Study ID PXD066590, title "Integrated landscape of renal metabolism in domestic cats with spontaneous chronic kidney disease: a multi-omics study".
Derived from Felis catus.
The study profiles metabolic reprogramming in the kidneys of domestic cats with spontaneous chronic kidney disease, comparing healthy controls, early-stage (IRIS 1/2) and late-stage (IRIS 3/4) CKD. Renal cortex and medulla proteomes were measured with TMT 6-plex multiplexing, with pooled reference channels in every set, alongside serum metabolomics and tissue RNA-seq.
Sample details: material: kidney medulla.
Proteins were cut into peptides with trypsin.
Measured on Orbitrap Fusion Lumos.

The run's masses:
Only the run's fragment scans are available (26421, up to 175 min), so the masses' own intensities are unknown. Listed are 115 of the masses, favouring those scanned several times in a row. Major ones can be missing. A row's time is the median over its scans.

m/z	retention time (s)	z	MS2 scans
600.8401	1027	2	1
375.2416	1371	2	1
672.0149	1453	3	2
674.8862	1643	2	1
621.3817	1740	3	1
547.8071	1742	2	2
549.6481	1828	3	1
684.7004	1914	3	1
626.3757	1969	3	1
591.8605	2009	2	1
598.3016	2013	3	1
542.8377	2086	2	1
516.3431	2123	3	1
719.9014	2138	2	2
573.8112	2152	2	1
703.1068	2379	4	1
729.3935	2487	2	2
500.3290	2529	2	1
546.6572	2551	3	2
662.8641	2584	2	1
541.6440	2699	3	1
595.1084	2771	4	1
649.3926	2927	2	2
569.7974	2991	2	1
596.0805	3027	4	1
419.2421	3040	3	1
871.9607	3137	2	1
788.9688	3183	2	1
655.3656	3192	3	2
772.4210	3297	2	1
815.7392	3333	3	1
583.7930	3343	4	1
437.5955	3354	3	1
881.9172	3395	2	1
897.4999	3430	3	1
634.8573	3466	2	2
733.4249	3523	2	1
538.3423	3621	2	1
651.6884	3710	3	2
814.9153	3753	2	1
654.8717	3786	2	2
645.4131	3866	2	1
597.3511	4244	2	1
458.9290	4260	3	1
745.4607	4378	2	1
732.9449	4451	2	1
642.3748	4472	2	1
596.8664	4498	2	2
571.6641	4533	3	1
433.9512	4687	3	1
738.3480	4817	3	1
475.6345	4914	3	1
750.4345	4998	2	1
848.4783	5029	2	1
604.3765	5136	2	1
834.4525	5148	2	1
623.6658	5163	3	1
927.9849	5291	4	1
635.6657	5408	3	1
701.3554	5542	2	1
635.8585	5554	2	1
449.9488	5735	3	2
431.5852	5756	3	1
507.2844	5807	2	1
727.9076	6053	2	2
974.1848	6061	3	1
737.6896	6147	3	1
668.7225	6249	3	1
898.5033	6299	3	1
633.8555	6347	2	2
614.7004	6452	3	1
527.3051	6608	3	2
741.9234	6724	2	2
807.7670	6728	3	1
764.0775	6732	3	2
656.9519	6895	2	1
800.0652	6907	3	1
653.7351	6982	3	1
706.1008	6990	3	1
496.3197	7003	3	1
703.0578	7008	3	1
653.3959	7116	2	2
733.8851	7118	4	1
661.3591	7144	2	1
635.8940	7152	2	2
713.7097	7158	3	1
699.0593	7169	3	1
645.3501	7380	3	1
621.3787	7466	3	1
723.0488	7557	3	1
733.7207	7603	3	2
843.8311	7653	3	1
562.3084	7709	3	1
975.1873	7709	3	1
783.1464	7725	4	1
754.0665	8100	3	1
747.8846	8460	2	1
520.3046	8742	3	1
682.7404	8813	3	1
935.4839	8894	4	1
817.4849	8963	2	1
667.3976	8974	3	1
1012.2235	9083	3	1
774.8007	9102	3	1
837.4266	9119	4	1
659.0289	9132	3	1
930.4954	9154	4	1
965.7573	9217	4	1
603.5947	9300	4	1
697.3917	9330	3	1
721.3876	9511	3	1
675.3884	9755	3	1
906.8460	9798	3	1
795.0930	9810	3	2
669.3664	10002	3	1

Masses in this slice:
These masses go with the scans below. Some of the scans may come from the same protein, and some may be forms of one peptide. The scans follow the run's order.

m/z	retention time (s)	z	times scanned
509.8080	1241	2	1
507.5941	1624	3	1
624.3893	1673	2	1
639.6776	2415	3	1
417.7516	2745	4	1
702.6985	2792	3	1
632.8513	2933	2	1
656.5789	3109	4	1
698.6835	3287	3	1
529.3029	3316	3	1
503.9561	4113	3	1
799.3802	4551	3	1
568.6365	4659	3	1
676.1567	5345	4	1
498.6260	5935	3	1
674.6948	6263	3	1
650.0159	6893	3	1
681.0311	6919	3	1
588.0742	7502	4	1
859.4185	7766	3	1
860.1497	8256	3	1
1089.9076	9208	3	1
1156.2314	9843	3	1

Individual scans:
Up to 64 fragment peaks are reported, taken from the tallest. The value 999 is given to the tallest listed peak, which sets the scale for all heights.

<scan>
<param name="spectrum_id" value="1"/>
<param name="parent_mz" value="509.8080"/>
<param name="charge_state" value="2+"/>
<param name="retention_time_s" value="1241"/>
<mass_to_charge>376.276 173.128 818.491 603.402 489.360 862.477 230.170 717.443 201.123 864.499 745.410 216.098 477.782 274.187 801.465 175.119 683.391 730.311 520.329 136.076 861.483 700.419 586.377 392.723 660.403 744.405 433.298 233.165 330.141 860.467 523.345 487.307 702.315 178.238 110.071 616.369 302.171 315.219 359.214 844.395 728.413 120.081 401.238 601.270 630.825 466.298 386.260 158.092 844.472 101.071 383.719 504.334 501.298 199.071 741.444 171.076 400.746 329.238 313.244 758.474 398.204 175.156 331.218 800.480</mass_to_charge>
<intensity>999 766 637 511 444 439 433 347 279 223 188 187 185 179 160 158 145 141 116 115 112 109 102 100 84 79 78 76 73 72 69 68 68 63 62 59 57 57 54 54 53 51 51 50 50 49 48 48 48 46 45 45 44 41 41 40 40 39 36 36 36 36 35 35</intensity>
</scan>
Ion assignments: a2 (173.128); b2 (201.123); internal-TN (216.098); tag ion (230.170); b3 (302.171); internal-TNN (330.141); y1 (376.276); b4-H2O (398.204); y5-H2O 2+ (400.746); y5-NH3 2+ (401.238); y2 (489.360); p-NH3 2+ (501.298); y3-NH3 (586.377); y3 (603.402); y4-NH3 (700.419); y4 (717.443); y5-H2O (800.480); y5-NH3 (801.465); y5 (818.491)
Shortlist:
* TVTNNLK[TMT6plex] [secure]
From: Tropomyosin 1 (TPM1, A0ABI7YWB5)

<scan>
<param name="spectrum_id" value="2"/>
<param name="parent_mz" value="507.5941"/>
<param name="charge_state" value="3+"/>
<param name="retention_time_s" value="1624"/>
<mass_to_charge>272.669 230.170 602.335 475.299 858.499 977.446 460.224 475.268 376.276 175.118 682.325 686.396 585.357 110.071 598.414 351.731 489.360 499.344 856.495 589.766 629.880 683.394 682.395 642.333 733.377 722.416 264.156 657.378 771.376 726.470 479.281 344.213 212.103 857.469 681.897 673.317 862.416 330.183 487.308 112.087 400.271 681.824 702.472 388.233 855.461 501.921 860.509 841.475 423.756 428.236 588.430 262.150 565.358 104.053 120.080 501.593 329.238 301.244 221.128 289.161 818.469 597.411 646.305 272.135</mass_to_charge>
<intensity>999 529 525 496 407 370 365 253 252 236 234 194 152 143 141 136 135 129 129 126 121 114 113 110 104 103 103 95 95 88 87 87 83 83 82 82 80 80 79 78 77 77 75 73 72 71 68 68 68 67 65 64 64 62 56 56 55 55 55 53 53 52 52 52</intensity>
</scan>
Ion assignments: M immonium (104.053); R-NH3 immonium (112.087); y1 (175.118); tag ion (230.170); y4-NH3 2+ (264.156); y2-NH3 (272.135); y4 2+ (272.669); y2 (289.161); y5 2+ (330.183); b2 (400.271); y3-NH3 (428.236); y7 2+ (460.224); b3 (487.308); p-H2O 3+ (501.593); p-NH3 3+ (501.921); y10 2+ (589.766); b4 (602.335); y5-NH3 (642.333); b5 (733.377); y6-NH3 (771.376); b6 (862.416); b7 (977.446)
Shortlist:
* [TMT6plex]-LGSDMEDVRNR [secure]
From: Apolipoprotein E (NOP53, A0ABI7Y791)
Probable co-eluting peptide: [TMT6plex]-VGLVQNR, 2+, precursor 507.82. Ions: b3 (499.344); b4 (598.414); y6 (686.396); b5 (726.470)

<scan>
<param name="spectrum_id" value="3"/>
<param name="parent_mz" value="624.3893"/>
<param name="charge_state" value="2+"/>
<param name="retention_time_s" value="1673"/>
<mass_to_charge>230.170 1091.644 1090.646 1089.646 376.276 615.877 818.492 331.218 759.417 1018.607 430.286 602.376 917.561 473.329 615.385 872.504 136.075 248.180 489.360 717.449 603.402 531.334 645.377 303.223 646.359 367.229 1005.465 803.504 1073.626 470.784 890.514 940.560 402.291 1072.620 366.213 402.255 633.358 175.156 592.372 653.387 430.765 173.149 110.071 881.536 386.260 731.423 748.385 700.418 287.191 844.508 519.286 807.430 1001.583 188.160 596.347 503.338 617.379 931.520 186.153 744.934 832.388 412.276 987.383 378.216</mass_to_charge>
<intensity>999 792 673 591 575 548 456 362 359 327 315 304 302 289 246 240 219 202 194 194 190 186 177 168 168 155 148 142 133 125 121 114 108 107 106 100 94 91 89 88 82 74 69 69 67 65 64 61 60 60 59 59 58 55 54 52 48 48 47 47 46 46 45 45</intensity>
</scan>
Relative to scan 1, the neutral mass is about 229.16 Da heavier. Recurring here: scan 1's y1, y2, y3, y4 and y5. Shifted by that mass: scan 1's b2 to 430.286, b3 to 531.334.
Ion assignments: tag ion (230.170); a1 (303.223); b1 (331.218); y1 (376.276); a2 (402.291); b2-H2O (412.276); b2 (430.286); y2 (489.360); a3 (503.338); b3 (531.334); y3 (603.402); p-H2O 2+ (615.385); p-NH3 2+ (615.877); a4 (617.379); b4 (645.377); y4-NH3 (700.418); y4 (717.449); a5 (731.423); b5 (759.417); y5 (818.492); a6 (844.508); b6 (872.504); y6 (917.561)
Shortlist:
* [TMT6plex]-TVTNNLK[TMT6plex] [secure]
From: Tropomyosin 1 (TPM1, A0ABI7YWB5)

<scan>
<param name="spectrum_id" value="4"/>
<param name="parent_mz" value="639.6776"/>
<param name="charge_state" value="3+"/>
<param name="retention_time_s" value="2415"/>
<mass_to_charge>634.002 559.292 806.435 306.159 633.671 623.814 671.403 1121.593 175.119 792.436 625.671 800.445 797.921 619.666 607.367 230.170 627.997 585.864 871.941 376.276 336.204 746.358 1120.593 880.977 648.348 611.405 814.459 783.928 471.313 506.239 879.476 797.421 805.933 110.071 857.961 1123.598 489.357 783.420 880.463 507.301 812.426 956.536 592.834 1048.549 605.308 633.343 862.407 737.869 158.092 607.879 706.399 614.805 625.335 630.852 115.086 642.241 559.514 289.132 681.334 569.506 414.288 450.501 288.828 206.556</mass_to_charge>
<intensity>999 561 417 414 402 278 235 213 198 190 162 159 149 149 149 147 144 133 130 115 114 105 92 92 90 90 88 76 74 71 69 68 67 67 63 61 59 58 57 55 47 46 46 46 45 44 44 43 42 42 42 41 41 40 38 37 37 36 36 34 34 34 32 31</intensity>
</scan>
Ion assignments: y1-NH3 (158.092); y1 (175.119); tag ion (230.170); y2-NH3 (289.132); y2 (306.159); b4 2+ (336.204); y4 (506.239); y9 2+ (559.292); b8 2+ (592.834); y5 (605.308); y10-H2O 2+ (614.805); y10 2+ (623.814); p-H2O 3+ (633.671); p-NH3 3+ (634.002); b9-NH3 2+ (648.348); b4 (671.403); b10 2+ (706.399); y12 2+ (737.869); b5-NH3 (783.420); b12-NH3 2+ (797.921); b5 (800.445); b12 2+ (806.435); y7 (862.407)
Shortlist:
* [TMT6plex]-GRLDEVREQVAEMR [secure]
From: Apolipoprotein E (NOP53, A0ABI7Y791)

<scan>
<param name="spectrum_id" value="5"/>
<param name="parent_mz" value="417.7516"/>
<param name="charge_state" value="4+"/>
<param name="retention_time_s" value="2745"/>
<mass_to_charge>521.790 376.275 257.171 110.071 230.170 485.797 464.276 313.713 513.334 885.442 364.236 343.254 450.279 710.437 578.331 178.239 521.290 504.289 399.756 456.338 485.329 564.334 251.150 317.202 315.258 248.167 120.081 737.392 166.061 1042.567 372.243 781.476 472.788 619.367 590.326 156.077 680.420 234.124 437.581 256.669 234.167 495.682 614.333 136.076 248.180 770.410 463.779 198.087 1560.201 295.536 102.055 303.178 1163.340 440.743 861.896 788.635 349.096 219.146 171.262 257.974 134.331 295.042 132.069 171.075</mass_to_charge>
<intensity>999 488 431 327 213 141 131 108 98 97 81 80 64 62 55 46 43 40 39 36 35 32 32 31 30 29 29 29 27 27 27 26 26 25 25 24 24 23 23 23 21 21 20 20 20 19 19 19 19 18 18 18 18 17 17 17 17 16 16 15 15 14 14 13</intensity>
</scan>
Ion assignments: E immonium (102.055); H immonium (110.071); tag ion (230.170); internal-LH (251.150); y2 2+ (257.171); y3 2+ (313.713); a1 (315.258); b1 (343.254); b4 2+ (364.236); y1 (376.275); b5 2+ (399.756); b2 (456.338); b6 2+ (464.276); y2 (513.334); b7 2+ (521.790); b8 2+ (578.331); b4-NH3 (710.437); b5-NH3 (781.476); b7 (1042.567)
Shortlist:
* [TMT6plex]-LLRDAEDLHK[TMT6plex] [secure]
From: Apolipoprotein E (NOP53, A0ABI7Y791)

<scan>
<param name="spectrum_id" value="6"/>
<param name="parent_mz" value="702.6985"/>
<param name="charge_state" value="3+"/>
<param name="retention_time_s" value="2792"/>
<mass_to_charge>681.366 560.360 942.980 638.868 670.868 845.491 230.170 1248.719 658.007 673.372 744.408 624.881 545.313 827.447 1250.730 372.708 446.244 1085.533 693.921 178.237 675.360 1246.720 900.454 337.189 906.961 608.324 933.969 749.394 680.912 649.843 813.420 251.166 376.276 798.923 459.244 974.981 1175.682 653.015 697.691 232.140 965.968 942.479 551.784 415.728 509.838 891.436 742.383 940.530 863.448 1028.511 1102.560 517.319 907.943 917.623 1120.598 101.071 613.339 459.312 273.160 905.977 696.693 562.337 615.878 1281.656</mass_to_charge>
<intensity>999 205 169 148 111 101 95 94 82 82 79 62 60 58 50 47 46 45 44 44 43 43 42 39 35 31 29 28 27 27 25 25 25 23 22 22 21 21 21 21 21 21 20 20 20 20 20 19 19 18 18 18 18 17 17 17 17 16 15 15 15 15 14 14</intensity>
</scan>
Ion assignments: Q immonium (101.071); tag ion (230.170); y2 (232.140); y4 2+ (251.166); y7 2+ (415.728); b2 (446.244); y8 2+ (459.244); a3 (517.319); b3 (545.313); y10 2+ (551.784); y11 2+ (608.324); y5-NH3 (613.339); b4 (673.372); p-CH4SO 3+ (681.366); p-H2O 3+ (696.693); y6-NH3 (742.383); b5 (744.408); y7-NH3 (813.420); b6-CH4SO (827.447); a6 (863.448); b6 (891.436); y8-NH3 (900.454); b7-CH4SO (940.530); y9-NH3 (1028.511); y10-NH3 (1085.533); y10 (1102.560)
Shortlist:
* [TMT6plex]-SEVQAM[Oxidation]LGQSAEELRGR [secure]
From: Apolipoprotein E (NOP53, A0ABI7Y791)

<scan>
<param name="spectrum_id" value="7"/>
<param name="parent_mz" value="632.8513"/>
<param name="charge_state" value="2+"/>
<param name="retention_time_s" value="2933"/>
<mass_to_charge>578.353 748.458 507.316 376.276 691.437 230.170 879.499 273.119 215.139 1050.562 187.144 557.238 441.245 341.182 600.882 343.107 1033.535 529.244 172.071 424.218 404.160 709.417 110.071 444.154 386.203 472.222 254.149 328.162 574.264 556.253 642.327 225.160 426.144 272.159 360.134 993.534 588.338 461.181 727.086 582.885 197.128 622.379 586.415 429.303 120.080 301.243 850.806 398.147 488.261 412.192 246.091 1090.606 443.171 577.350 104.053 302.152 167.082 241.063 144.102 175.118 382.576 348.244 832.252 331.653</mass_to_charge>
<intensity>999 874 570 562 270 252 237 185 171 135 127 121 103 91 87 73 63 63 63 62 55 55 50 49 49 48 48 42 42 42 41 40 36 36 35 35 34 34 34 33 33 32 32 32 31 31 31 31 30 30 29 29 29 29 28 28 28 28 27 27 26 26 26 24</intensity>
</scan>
Ion assignments: M immonium (104.053); internal-GN (172.071); a2 (187.144); b2-H2O (197.128); b2 (215.139); tag ion (230.170); internal-NM (246.091); b3-H2O (254.149); b3 (272.159); internal-TGN (273.119); internal-MGL (302.152); internal-GNMG (360.134); y1 (376.276); b4 (386.203); internal-TGNM (404.160); y2 (507.316); b6-H2O (556.253); b6-NH3 (557.238); b6 (574.264); y3 (578.353); y4 (691.437); y5 (748.458); y6 (879.499); y7 (993.534); y8-NH3 (1033.535); y8 (1050.562)
Shortlist:
* ITGNMGLAMK[TMT6plex] [secure]
From: Sterol carrier protein 2 (SCP2, A0ABI7ZBT2)

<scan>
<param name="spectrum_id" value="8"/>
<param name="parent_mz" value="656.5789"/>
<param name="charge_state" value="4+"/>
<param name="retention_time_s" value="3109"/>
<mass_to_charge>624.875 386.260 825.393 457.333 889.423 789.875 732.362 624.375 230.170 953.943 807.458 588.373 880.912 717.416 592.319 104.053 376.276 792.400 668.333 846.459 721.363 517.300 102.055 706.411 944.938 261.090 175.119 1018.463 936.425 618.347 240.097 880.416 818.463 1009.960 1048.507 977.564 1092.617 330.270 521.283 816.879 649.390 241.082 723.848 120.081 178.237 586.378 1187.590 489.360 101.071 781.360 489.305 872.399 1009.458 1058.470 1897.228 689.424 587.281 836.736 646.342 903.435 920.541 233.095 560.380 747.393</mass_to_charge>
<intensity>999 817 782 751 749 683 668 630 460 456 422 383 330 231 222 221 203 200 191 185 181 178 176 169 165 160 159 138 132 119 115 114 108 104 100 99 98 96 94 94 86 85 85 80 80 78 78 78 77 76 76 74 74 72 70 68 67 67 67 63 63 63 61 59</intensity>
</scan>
Ion assignments: Q immonium (101.071); E immonium (102.055); M immonium (104.053); F immonium (120.081); y1 (175.119); tag ion (230.170); internal-ME-CO (233.095); internal-ME (261.090); b2 (457.333); internal-K[TMT6plex]M (489.305); y4 (521.283); a3 (560.380); b3 (588.373); y5 (592.319); internal-K[TMT6plex]ME (618.347); y11 2+ (668.333); a4 (689.424); b4 (717.416); y6 (721.363); y12-NH3 2+ (723.848); y12 2+ (732.362); internal-K[TMT6plex]MEE (747.393); y13-NH3 2+ (781.360); y13 2+ (789.875); y7 (792.400); y14-NH3 2+ (816.879); a5 (818.463); y14 2+ (825.393); b5 (846.459); y15-H2O 2+ (880.416); y15-NH3 2+ (880.912); y15 2+ (889.423); y8-NH3 (903.435); y16-H2O 2+ (944.938); y16 2+ (953.943); y17-H2O 2+ (1009.458); y17-NH3 2+ (1009.960); y17 2+ (1018.463); y9 (1048.507); y10-NH3 (1187.590)
Shortlist:
* VK[TMT6plex]MEEQADQMRQQAEAFQAR [secure]
From: Apolipoprotein E (NOP53, A0ABI7Y791)

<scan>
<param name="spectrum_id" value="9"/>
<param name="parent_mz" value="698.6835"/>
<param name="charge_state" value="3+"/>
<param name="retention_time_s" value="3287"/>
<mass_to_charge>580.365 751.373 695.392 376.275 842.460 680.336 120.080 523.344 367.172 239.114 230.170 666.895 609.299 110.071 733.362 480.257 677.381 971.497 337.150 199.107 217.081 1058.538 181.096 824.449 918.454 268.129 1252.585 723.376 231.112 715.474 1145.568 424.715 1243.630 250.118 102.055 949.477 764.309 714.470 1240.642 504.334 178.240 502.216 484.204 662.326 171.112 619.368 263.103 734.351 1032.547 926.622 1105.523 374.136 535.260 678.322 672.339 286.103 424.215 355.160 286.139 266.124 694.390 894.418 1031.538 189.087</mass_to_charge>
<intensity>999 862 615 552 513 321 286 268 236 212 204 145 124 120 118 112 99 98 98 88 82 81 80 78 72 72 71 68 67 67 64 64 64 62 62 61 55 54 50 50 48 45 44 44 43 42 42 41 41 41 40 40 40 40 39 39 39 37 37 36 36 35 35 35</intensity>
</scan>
Ion assignments: E immonium (102.055); H immonium (110.071); F immonium (120.080); internal-PT-CO (171.112); internal-PT-H2O (181.096); internal-TS (189.087); internal-PT (199.107); internal-SE (217.081); tag ion (230.170); b2 (239.114); internal-FD (263.103); internal-HQ (266.124); internal-PTS-H2O (268.129); internal-PTS (286.139); b3 (367.172); y1 (376.275); b8 2+ (424.715); b4 (480.257); internal-PTSSE (502.216); y2 (523.344); y3 (580.365); b5 (609.299); b6-H2O (662.326); y10 2+ (672.339); y4-H2O (677.381); b6 (680.336); y4 (695.392); a7 (723.376); b7-H2O (733.362); b7-NH3 (734.351); b7 (751.373); y5-H2O (824.449); y5 (842.460); b9 (949.477); y6 (971.497); y7 (1058.538); b11-H2O (1105.523); y8 (1145.568); b12 (1252.585)
Shortlist:
* THQIEAAPTSSEFDGFK[TMT6plex] [secure]
From: Sterol carrier protein 2 (SCP2, A0ABI7ZBT2)

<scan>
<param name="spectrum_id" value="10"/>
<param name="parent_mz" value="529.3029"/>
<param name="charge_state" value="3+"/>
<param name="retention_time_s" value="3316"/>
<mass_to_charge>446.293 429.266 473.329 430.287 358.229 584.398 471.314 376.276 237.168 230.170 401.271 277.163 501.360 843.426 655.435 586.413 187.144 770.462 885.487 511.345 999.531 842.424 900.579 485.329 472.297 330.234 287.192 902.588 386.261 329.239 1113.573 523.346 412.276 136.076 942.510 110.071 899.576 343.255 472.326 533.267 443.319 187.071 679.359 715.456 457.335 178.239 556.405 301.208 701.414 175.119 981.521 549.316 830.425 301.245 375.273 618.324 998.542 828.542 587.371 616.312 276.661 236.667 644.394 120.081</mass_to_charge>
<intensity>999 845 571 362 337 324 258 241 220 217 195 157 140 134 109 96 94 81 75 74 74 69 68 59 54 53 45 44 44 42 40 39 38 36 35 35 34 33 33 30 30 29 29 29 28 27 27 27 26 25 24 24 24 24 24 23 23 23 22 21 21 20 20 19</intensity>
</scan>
Ion assignments: tag ion (230.170); y2 2+ (237.168); b1 (301.208); a2 (330.234); b2 (358.229); y1 (376.276); a3 (443.319); b3 (471.314); y2 (473.329); a4 (556.405); b4 (584.398); y3 (587.371); y4 (644.394); b5 (655.435); y5 (701.414); b6 (770.462); b7 (885.487); b8 (942.510); b9-H2O (981.521); b9 (999.531); b10 (1113.573)
Shortlist:
* [TMT6plex]-AGLLADDGGNPK[TMT6plex] [secure]
From: FXYD domain-containing ion transport regulator (A0ABI8A4A6)

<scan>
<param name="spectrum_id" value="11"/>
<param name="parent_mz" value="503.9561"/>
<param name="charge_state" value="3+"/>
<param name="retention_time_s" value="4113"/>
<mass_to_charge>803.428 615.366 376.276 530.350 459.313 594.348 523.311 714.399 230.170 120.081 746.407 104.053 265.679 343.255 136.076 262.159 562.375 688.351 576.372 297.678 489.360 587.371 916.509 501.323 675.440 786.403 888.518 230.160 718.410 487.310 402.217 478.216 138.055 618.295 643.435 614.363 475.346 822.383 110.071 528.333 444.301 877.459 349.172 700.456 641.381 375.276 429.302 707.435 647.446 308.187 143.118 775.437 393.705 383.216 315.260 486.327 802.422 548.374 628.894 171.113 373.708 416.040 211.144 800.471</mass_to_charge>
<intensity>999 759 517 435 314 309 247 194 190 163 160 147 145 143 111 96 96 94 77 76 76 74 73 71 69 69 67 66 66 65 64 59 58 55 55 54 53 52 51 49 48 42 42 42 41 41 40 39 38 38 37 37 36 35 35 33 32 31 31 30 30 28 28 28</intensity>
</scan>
Ion assignments: M immonium (104.053); internal-GL-CO (143.118); internal-GL (171.113); y2-CH4SO 2+ (230.160); tag ion (230.170); y2 2+ (262.159); y3-CH4SO 2+ (265.679); y3 2+ (297.678); a1 (315.260); b1 (343.255); y1 (376.276); b2 (444.301); y2-CH4SO (459.313); b3 (501.323); y2 (523.311); y3-CH4SO (530.350); a4 (587.371); y3 (594.348); b4 (615.366); y4-CH4SO (643.435); y5-CH4SO (700.456); y4 (707.435); a5 (718.410); b5 (746.407); a6 (775.437); b6-NH3 (786.403); b6 (803.428); a7 (888.518); b7 (916.509)
Shortlist:
* [TMT6plex]-ITGNMGLAM[Oxidation]K[TMT6plex] [secure]
From: Sterol carrier protein 2 (SCP2, A0ABI7ZBT2)

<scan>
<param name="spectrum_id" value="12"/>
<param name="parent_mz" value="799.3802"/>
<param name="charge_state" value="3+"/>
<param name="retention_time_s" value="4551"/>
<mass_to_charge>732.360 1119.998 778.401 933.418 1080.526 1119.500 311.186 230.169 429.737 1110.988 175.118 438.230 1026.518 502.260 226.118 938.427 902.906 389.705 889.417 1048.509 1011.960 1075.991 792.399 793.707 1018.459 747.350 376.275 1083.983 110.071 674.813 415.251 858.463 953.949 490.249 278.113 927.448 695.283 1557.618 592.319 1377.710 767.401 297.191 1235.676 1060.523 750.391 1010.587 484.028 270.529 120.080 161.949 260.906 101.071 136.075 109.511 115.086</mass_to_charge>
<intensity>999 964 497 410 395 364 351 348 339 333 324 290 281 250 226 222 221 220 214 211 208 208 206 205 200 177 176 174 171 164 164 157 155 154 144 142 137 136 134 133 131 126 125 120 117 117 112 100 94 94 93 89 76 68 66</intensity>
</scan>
Compared with scan 8, this peptide measures about 227.17 Da lighter. Shared peaks include that scan's y1, y5, y7, y9, y12 2+, y15 2+, y16 2+ and y17 2+. Shifted by that mass: that scan's b4 to 490.249 (b2 here).
Ion assignments: Q immonium (101.071); F immonium (120.080); y1 (175.118); tag ion (230.169); b2 (490.249); y5 (592.319); b9 2+ (674.813); y12 2+ (732.360); b4 (747.350); y7 (792.399); p-NH3 3+ (793.707); y15 2+ (889.417); b13 2+ (902.906); b6 (933.418); b14 2+ (938.427); y16 2+ (953.949); b15 2+ (1011.960); y17 2+ (1018.459); y9 (1048.509); b16 2+ (1075.991)
Shortlist:
* [TMT6plex]-MEEQADQMRQQAEAFQAR [secure]
From: Apolipoprotein E (NOP53, A0ABI7Y791)

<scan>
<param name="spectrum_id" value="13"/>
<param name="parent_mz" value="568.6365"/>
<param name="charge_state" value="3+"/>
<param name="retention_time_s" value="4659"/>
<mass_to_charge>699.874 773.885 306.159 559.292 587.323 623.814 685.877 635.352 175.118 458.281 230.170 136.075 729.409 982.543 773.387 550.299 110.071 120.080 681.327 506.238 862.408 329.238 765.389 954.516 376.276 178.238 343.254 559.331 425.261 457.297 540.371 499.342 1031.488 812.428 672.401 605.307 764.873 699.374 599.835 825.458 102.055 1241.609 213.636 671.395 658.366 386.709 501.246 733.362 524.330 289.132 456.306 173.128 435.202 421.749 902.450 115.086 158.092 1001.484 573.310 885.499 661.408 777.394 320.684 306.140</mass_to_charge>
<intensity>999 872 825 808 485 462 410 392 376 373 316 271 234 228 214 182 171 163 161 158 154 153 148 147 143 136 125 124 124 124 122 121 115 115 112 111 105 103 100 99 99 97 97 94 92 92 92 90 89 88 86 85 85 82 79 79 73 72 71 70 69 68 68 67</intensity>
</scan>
Against scan 4, the neutral mass is about 213.12 Da lighter. Recurring here: that scan's y1, y2, y4, y5, y7, y9 2+ and y10 2+. Shifted by that mass, divided by the ion's charge: scan 4's b4 to 458.281 (b2 here), b5 to 587.323 (b3 here), b10 2+ to 599.835 (b8 2+ here), b12 2+ to 699.874 (b10 2+ here).
Ion assignments: E immonium (102.055); y1-NH3 (158.092); y1 (175.118); tag ion (230.170); y2-NH3 (289.132); y2 (306.159); b1 (343.254); b5 2+ (421.749); y3 (435.202); b2 (458.281); y8-NH3 2+ (501.246); y4 (506.238); b7 2+ (550.299); y9 2+ (559.292); a3 (559.331); b3 (587.323); b8 2+ (599.835); y5 (605.307); y10 2+ (623.814); b9 2+ (635.352); y11 2+ (681.327); b10 2+ (699.874); y6 (733.362); b11 2+ (765.389); b5-NH3 (825.458); y7 (862.408); b6-NH3 (954.516); y8-NH3 (1001.484)
Shortlist:
* [TMT6plex]-LDEVREQVAEMR [secure]
From: Apolipoprotein E (NOP53, A0ABI7Y791)

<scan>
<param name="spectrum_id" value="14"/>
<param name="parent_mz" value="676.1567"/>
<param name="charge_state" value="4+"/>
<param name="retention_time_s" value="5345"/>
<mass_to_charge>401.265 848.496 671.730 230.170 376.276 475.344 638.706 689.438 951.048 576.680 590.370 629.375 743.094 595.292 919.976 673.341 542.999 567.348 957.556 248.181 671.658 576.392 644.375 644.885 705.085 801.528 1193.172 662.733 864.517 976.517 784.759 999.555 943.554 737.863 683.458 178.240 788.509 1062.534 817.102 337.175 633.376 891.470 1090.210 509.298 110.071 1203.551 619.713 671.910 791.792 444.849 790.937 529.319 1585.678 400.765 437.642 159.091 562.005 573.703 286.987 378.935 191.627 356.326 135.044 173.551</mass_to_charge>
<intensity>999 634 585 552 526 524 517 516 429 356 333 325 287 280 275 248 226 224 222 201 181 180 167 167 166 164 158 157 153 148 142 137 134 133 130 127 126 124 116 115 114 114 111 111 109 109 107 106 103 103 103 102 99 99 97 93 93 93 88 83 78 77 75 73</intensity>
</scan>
Ion assignments: W immonium (159.091); tag ion (230.170); y1 (376.276); b3 2+ (401.265); y2 (475.344); y7-H2O 2+ (529.319); b10 3+ (542.999); b11 3+ (576.680); y3 (590.370); b12 3+ (638.706); p-H2O 4+ (671.658); b13 3+ (671.730); p-H2O 4+ 13C (671.910); y4 (689.438); b15 3+ (743.094); y5 (788.509); y16 3+ (791.792); b3 (801.528); b11 2+ (864.517); y14 2+ (951.048); b12 2+ (957.556); y15-H2O 2+ (999.555)
Shortlist:
* [TMT6plex]-VK[TMT6plex]DGPGGK[TMT6plex]EATWVVDVK[TMT6plex] [secure]
From: Sterol carrier protein 2 (SCP2, A0ABI7ZBT2)

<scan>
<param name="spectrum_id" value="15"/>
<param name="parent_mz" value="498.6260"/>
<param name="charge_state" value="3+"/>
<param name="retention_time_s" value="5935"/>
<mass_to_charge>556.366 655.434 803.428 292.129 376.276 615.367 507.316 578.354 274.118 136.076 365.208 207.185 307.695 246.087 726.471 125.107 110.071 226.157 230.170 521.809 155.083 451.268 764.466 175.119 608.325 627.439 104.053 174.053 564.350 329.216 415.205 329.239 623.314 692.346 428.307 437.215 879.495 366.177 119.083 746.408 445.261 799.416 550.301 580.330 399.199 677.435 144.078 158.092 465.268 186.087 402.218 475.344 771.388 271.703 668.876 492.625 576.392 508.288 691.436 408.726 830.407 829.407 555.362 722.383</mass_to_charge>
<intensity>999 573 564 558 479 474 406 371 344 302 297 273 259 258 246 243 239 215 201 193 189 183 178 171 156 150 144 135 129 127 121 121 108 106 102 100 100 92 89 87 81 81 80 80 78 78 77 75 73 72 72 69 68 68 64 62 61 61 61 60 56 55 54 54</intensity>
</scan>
Compared with scan 7, the neutral mass is about 229.17 Da heavier. Recurring here: that scan's y1, y2, y3, y4 and y6. Shifted by that mass: scan 7's b4 to 615.367, b6 to 803.428.
Ion assignments: M immonium (104.053); tag ion (230.170); y1 (376.276); p-H2O 3+ (492.625); y2 (507.316); y3 (578.354); b4 (615.367); y4 (691.436); b5 (746.408); b6 (803.428); y6 (879.495)
Shortlist:
* [TMT6plex]-ITGNMGLAMK[TMT6plex] [secure]
From: Sterol carrier protein 2 (SCP2, A0ABI7ZBT2)

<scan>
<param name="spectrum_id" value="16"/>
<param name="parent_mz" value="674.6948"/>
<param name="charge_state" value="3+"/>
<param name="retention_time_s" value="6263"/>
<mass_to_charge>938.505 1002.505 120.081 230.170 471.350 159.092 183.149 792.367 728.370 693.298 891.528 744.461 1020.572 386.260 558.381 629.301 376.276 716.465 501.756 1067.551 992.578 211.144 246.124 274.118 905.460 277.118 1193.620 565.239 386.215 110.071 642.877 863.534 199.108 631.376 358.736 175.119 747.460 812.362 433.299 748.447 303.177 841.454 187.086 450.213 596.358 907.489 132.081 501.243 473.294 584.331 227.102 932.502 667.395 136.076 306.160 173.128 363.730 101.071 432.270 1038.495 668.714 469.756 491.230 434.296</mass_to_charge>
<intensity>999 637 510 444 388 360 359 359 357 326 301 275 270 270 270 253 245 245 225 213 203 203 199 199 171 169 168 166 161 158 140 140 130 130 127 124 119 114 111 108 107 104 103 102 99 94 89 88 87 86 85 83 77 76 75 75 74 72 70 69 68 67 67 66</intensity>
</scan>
Ion assignments: Q immonium (101.071); F immonium (120.081); W immonium (159.092); y1 (175.119); tag ion (230.170); y4-H2O 2+ (274.118); y2 (303.177); b4-H2O 2+ (363.730); y3-CH4SO (386.215); y3 (450.213); y8-CH4SO 2+ (469.756); b2 (471.350); y4-CH4SO (501.243); y8 2+ (501.756); b3 (558.381); y4 (565.239); y5-CH4SO (629.301); internal-K[TMT6plex]SW (631.376); y5 (693.298); a4 (716.465); y6-CH4SO (728.370); b4 (744.461); y6 (792.367); y7-CH4SO (841.454); a5 (863.534); b5 (891.528); y7 (905.460); y8-CH4SO (938.505); a6 (992.578); y8 (1002.505); b6 (1020.572); y9-CH4SO (1067.551)
Shortlist:
* LK[TMT6plex]SWFEPLVQDM[Oxidation]QR [secure]
From: Apolipoprotein E (NOP53, A0ABI7Y791)

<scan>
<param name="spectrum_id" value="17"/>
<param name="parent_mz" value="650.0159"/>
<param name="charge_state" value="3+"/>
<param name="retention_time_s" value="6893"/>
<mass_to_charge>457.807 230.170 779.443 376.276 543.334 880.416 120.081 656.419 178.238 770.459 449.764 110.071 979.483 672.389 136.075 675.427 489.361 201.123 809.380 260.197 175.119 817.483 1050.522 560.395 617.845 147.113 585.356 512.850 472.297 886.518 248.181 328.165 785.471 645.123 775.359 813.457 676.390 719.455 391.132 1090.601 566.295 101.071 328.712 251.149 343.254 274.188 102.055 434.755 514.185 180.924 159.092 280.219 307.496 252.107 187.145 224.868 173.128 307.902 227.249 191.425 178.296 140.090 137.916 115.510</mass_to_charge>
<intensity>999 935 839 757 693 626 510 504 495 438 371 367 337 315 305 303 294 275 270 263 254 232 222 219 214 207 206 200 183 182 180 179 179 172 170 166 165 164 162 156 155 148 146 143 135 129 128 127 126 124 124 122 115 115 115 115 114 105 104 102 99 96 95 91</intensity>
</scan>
Ion assignments: Q immonium (101.071); E immonium (102.055); Y immonium (136.075); y1 (175.119); tag ion (230.170); y2 (274.188); b1 (343.254); b2 (472.297); b3 (543.334); y4 (566.295); b4 (656.419); b5 (770.459); y6 (809.380); y7 (880.416); y8 (979.483); y9 (1050.522)
Shortlist:
* [TMT6plex]-IEAINQAVANEYEVR [secure]
From: a variant or close relative of Family with sequence similarity 98 member B (FAM98B, A0ABI7YT72)
Probable co-eluting peptide: [TMT6plex]-QVQSLTC[Carbamidomethyl]EVDALK[TMT6plex], 3+, precursor 650.36. Ions: y1 (376.276); y2 (489.361); y3 (560.395); b3 (585.356); b4 (672.389); y4 (675.427); b5 (785.471); b6 (886.518)

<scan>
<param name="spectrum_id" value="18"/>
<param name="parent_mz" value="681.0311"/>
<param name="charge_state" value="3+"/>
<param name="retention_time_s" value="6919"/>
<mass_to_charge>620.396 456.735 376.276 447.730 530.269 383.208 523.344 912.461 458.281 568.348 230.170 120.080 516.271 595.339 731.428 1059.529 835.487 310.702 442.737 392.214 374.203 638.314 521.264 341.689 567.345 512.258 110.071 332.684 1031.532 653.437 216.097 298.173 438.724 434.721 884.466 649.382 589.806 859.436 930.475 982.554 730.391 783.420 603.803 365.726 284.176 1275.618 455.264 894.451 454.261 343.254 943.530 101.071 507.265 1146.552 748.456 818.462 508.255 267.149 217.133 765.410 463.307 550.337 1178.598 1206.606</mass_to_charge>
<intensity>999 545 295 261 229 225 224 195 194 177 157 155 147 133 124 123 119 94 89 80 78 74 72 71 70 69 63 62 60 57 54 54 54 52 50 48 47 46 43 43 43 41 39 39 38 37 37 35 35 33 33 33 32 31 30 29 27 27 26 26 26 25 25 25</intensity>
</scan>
Ion assignments: Q immonium (101.071); H immonium (110.071); F immonium (120.080); internal-SQ (216.097); tag ion (230.170); b3 2+ (298.173); y3 2+ (310.702); b4-H2O 2+ (332.684); b4 2+ (341.689); b1 (343.254); y1 (376.276); b5-H2O 2+ (383.208); b5 2+ (392.214); b6-H2O 2+ (447.730); b6 2+ (456.735); b2 (458.281); b7-H2O 2+ (521.264); y2 (523.344); b7 2+ (530.269); a3 (567.345); b3 (595.339); b8 2+ (603.803); y3 (620.396); b9-H2O 2+ (638.314); y4-NH3 (731.428); y4 (748.456); b5-H2O (765.410); b5 (783.420); y5-NH3 (818.462); y5 (835.487); a6 (884.466); b6-H2O (894.451); b6 (912.461); y6 (982.554); a7 (1031.532); b7 (1059.529); a8 (1178.598); b8 (1206.606); b9-H2O (1275.618)
Shortlist:
* [TMT6plex]-LDHSTEFFSQPFK[TMT6plex] [secure]
From: 1,4-alpha-glucan-branching enzyme (GBE1, Q6T308)

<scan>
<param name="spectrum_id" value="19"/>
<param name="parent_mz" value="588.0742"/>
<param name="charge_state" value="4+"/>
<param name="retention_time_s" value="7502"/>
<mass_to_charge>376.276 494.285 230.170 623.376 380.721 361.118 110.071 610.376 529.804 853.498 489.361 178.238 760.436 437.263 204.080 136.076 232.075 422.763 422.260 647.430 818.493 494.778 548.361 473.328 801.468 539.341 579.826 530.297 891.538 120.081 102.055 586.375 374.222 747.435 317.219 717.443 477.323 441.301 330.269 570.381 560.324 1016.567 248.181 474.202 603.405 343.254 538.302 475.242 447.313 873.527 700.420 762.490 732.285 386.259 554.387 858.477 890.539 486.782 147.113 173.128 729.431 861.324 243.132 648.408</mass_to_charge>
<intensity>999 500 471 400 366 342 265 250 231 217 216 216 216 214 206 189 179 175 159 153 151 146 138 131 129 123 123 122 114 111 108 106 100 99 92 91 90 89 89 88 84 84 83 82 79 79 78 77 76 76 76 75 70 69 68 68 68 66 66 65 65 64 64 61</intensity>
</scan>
Against scan 3, this peptide measures about 1101.50 Da heavier. The peaks in common include that scan's y1, y2, y3, y4 and y5.
Ion assignments: E immonium (102.055); a2 (204.080); tag ion (230.170); b2 (232.075); b3 (361.118); y1 (376.276); b4 (474.202); y2 (489.361); y3-NH3 (586.375); y3 (603.405); y4-NH3 (700.420); y4 (717.443); internal-EELK[TMT6plex] (729.431); b6 (732.285); y5-NH3 (801.468); y5 (818.493); b7 (861.324)
Shortlist:
* C[Carbamidomethyl]AELEEELK[TMT6plex]TVTNNLK[TMT6plex] [secure]
From: Tropomyosin 1 (TPM1, A0ABI7YWB5)

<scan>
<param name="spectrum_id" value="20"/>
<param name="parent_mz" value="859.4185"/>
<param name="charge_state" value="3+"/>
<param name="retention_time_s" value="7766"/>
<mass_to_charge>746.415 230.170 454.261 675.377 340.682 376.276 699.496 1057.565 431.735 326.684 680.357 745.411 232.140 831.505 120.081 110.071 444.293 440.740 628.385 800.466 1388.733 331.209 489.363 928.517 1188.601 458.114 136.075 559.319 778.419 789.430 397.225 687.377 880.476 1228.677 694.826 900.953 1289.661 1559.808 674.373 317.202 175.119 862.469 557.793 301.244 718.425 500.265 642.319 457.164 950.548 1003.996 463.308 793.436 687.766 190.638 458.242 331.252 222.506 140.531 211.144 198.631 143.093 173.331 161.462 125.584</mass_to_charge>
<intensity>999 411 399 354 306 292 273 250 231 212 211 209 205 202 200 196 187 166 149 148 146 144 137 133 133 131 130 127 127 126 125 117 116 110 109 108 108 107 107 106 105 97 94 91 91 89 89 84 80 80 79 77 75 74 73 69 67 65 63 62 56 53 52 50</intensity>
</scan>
Ion assignments: H immonium (110.071); F immonium (120.081); y1 (175.119); tag ion (230.170); y2 (232.140); b1 (317.202); y3 (331.209); b4 2+ (340.682); b5 2+ (397.225); b6-H2O 2+ (431.735); b6 2+ (440.740); y4 (444.293); b2 (454.261); b8 2+ (557.793); y5 (559.319); b4 (680.357); y6 (687.377); b10 2+ (694.826); b5 (793.436); y7 (800.466); b6-H2O (862.469); b6 (880.476); y8 (928.517); y9 (1057.565); y10 (1188.601)
Shortlist:
* [TMT6plex]-SHPEISFSC[Carbamidomethyl]NMEQLQDLVGR [secure]
From: COMM domain-containing protein 3 (NFE2L3, A0ABI7YEE0)

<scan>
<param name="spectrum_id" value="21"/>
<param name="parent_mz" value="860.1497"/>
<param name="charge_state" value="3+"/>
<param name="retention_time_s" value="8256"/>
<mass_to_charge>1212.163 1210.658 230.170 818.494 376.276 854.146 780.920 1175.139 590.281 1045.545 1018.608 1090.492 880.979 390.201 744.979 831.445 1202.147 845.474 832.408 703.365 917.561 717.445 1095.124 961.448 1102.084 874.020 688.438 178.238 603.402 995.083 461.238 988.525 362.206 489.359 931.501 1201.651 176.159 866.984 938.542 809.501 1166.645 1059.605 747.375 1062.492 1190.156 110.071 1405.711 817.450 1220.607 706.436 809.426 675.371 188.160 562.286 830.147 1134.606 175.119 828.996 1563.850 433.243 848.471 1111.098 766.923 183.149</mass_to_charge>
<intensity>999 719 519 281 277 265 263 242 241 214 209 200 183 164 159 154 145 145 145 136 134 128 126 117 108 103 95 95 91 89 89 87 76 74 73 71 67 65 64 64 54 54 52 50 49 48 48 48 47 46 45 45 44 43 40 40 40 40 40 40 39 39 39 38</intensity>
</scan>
Compared with scan 19, the neutral mass is about 229.16 Da heavier. Recurring here: scan 19's y1, y2, y3, y4 and y5. Shifted by that mass: scan 19's b2 to 461.238, b3 to 590.281, b4 to 703.365, b6 to 961.448, b7 to 1090.492.
Ion assignments: tag ion (230.170); a1 (362.206); y1 (376.276); b1 (390.201); a2 (433.243); b2 (461.238); y2 (489.359); a3 (562.286); b3 (590.281); y3 (603.402); a4 (675.371); y8 2+ (688.438); b4 (703.365); y4 (717.445); y9 2+ (744.979); b9 2+ (780.920); y10 2+ (809.501); y5 (818.494); b10 2+ (831.445); b5 (832.408); p-H2O 3+ (854.146); y11 2+ (874.020); b11 2+ (880.979); y6 (917.561); b12 2+ (931.501); y12 2+ (938.542); b6 (961.448); b13 2+ (988.525); y13 2+ (995.083); y7 (1018.608); b14 2+ (1045.545); y14 2+ (1059.605); a7 (1062.492); b7 (1090.492); y15 2+ (1095.124); b15 2+ (1102.084)
Shortlist:
* [TMT6plex]-C[Carbamidomethyl]AELEEELK[TMT6plex]TVTNNLK[TMT6plex] [secure]
From: Tropomyosin 1 (TPM1, A0ABI7YWB5)

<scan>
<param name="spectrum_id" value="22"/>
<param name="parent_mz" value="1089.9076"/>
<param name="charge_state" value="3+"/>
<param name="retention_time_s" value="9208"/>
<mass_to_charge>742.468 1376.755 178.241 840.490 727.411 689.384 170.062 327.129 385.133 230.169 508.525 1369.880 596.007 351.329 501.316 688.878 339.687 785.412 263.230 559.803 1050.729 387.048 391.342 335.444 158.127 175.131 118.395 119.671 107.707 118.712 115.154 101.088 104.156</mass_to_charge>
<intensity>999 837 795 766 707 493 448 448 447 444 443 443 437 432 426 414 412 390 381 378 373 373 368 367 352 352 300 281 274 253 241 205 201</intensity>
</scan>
Ion assignments: tag ion (230.169); y4 (501.316); y12 2+ (688.878); y12 2+ 13C (689.384); y6 (727.411); b6 (742.468); y7 (840.490); y12 (1376.755)
Shortlist:
* [TMT6plex]-LGGTALAQC[Carbamidomethyl]FSQLGEQPPNLDLPENLVR via the M+1 peak [uncertain]
From: phosphoribosylformylglycinamidine synthase (PFAS, A0ABI8AJN8), if the peptide is right

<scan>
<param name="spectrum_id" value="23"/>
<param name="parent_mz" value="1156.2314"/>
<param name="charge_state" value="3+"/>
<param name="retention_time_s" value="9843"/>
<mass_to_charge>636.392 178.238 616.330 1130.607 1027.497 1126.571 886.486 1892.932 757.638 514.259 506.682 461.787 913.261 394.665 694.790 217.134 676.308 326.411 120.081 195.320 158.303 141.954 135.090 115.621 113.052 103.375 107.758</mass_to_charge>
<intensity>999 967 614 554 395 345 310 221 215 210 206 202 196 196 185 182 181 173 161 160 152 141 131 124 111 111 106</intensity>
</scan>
Ion assignments: F immonium (120.081); b3 (616.330); y3 (636.392); y5 (886.486); b8 (1027.497); b9 (1126.571); y7 (1130.607)
Shortlist:
* [TMT6plex]-EWAPGAEGVFLTGDFNDWNPFSYPYK[TMT6plex] via the M+1 peak [uncertain]
From: 1,4-alpha-glucan-branching enzyme (GBE1, Q6T308), if the peptide is right

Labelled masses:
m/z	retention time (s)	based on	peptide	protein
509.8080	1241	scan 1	TVTNNLK[TMT6plex]	TPM1
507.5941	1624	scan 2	[TMT6plex]-LGSDMEDVRNR	NOP53
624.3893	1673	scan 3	[TMT6plex]-TVTNNLK[TMT6plex]	TPM1
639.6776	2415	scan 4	[TMT6plex]-GRLDEVREQVAEMR	NOP53
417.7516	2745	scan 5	[TMT6plex]-LLRDAEDLHK[TMT6plex]	NOP53
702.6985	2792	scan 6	[TMT6plex]-SEVQAM[Oxidation]LGQSAEELRGR	NOP53
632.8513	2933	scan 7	ITGNMGLAMK[TMT6plex]	SCP2
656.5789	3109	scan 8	VK[TMT6plex]MEEQADQMRQQAEAFQAR	NOP53
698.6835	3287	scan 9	THQIEAAPTSSEFDGFK[TMT6plex]	SCP2
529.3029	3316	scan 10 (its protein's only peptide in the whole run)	[TMT6plex]-AGLLADDGGNPK[TMT6plex]	FXYD domain-containing ion transport regulator (A0ABI8A4A6) (rests on one peptide)
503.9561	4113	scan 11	[TMT6plex]-ITGNMGLAM[Oxidation]K[TMT6plex]	SCP2
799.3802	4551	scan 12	[TMT6plex]-MEEQADQMRQQAEAFQAR	NOP53
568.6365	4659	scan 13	[TMT6plex]-LDEVREQVAEMR	NOP53
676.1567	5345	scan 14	[TMT6plex]-VK[TMT6plex]DGPGGK[TMT6plex]EATWVVDVK[TMT6plex]	SCP2
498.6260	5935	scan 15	[TMT6plex]-ITGNMGLAMK[TMT6plex]	SCP2
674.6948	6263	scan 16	LK[TMT6plex]SWFEPLVQDM[Oxidation]QR	NOP53
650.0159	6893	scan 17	[TMT6plex]-IEAINQAVANEYEVR	a variant or close relative of FAM98B
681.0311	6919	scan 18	[TMT6plex]-LDHSTEFFSQPFK[TMT6plex]	GBE1
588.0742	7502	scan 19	C[Carbamidomethyl]AELEEELK[TMT6plex]TVTNNLK[TMT6plex]	TPM1
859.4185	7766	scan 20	[TMT6plex]-SHPEISFSC[Carbamidomethyl]NMEQLQDLVGR	NFE2L3
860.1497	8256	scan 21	[TMT6plex]-C[Carbamidomethyl]AELEEELK[TMT6plex]TVTNNLK[TMT6plex]	TPM1
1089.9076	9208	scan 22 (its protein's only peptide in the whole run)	[TMT6plex]-LGGTALAQC[Carbamidomethyl]FSQLGEQPPNLDLPENLVR via the M+1 peak (uncertain)	PFAS, if the peptide is right (rests on one peptide)
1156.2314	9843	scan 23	[TMT6plex]-EWAPGAEGVFLTGDFNDWNPFSYPYK[TMT6plex] via the M+1 peak (uncertain)	GBE1, if the peptide is right

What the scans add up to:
- Scans 1, 3, 19 and 21: 2 peptides of Tropomyosin 1 (TPM1, A0ABI7YWB5). These scans cover residues 232-247 of its 336 residues.
- Scans 2, 4, 5, 6, 8, 12, 13 and 16: 8 peptides of Apolipoprotein E (NOP53, A0ABI7Y791). These scans cover residues 109-119, 125-141, 153-162 and 221-268 of its 293 residues.
- Scans 7, 9, 11, 14 and 15: 3 peptides of Sterol carrier protein 2 (SCP2, A0ABI7ZBT2). These scans cover residues 431-447, 478-494 and 540-549 of its 562 residues.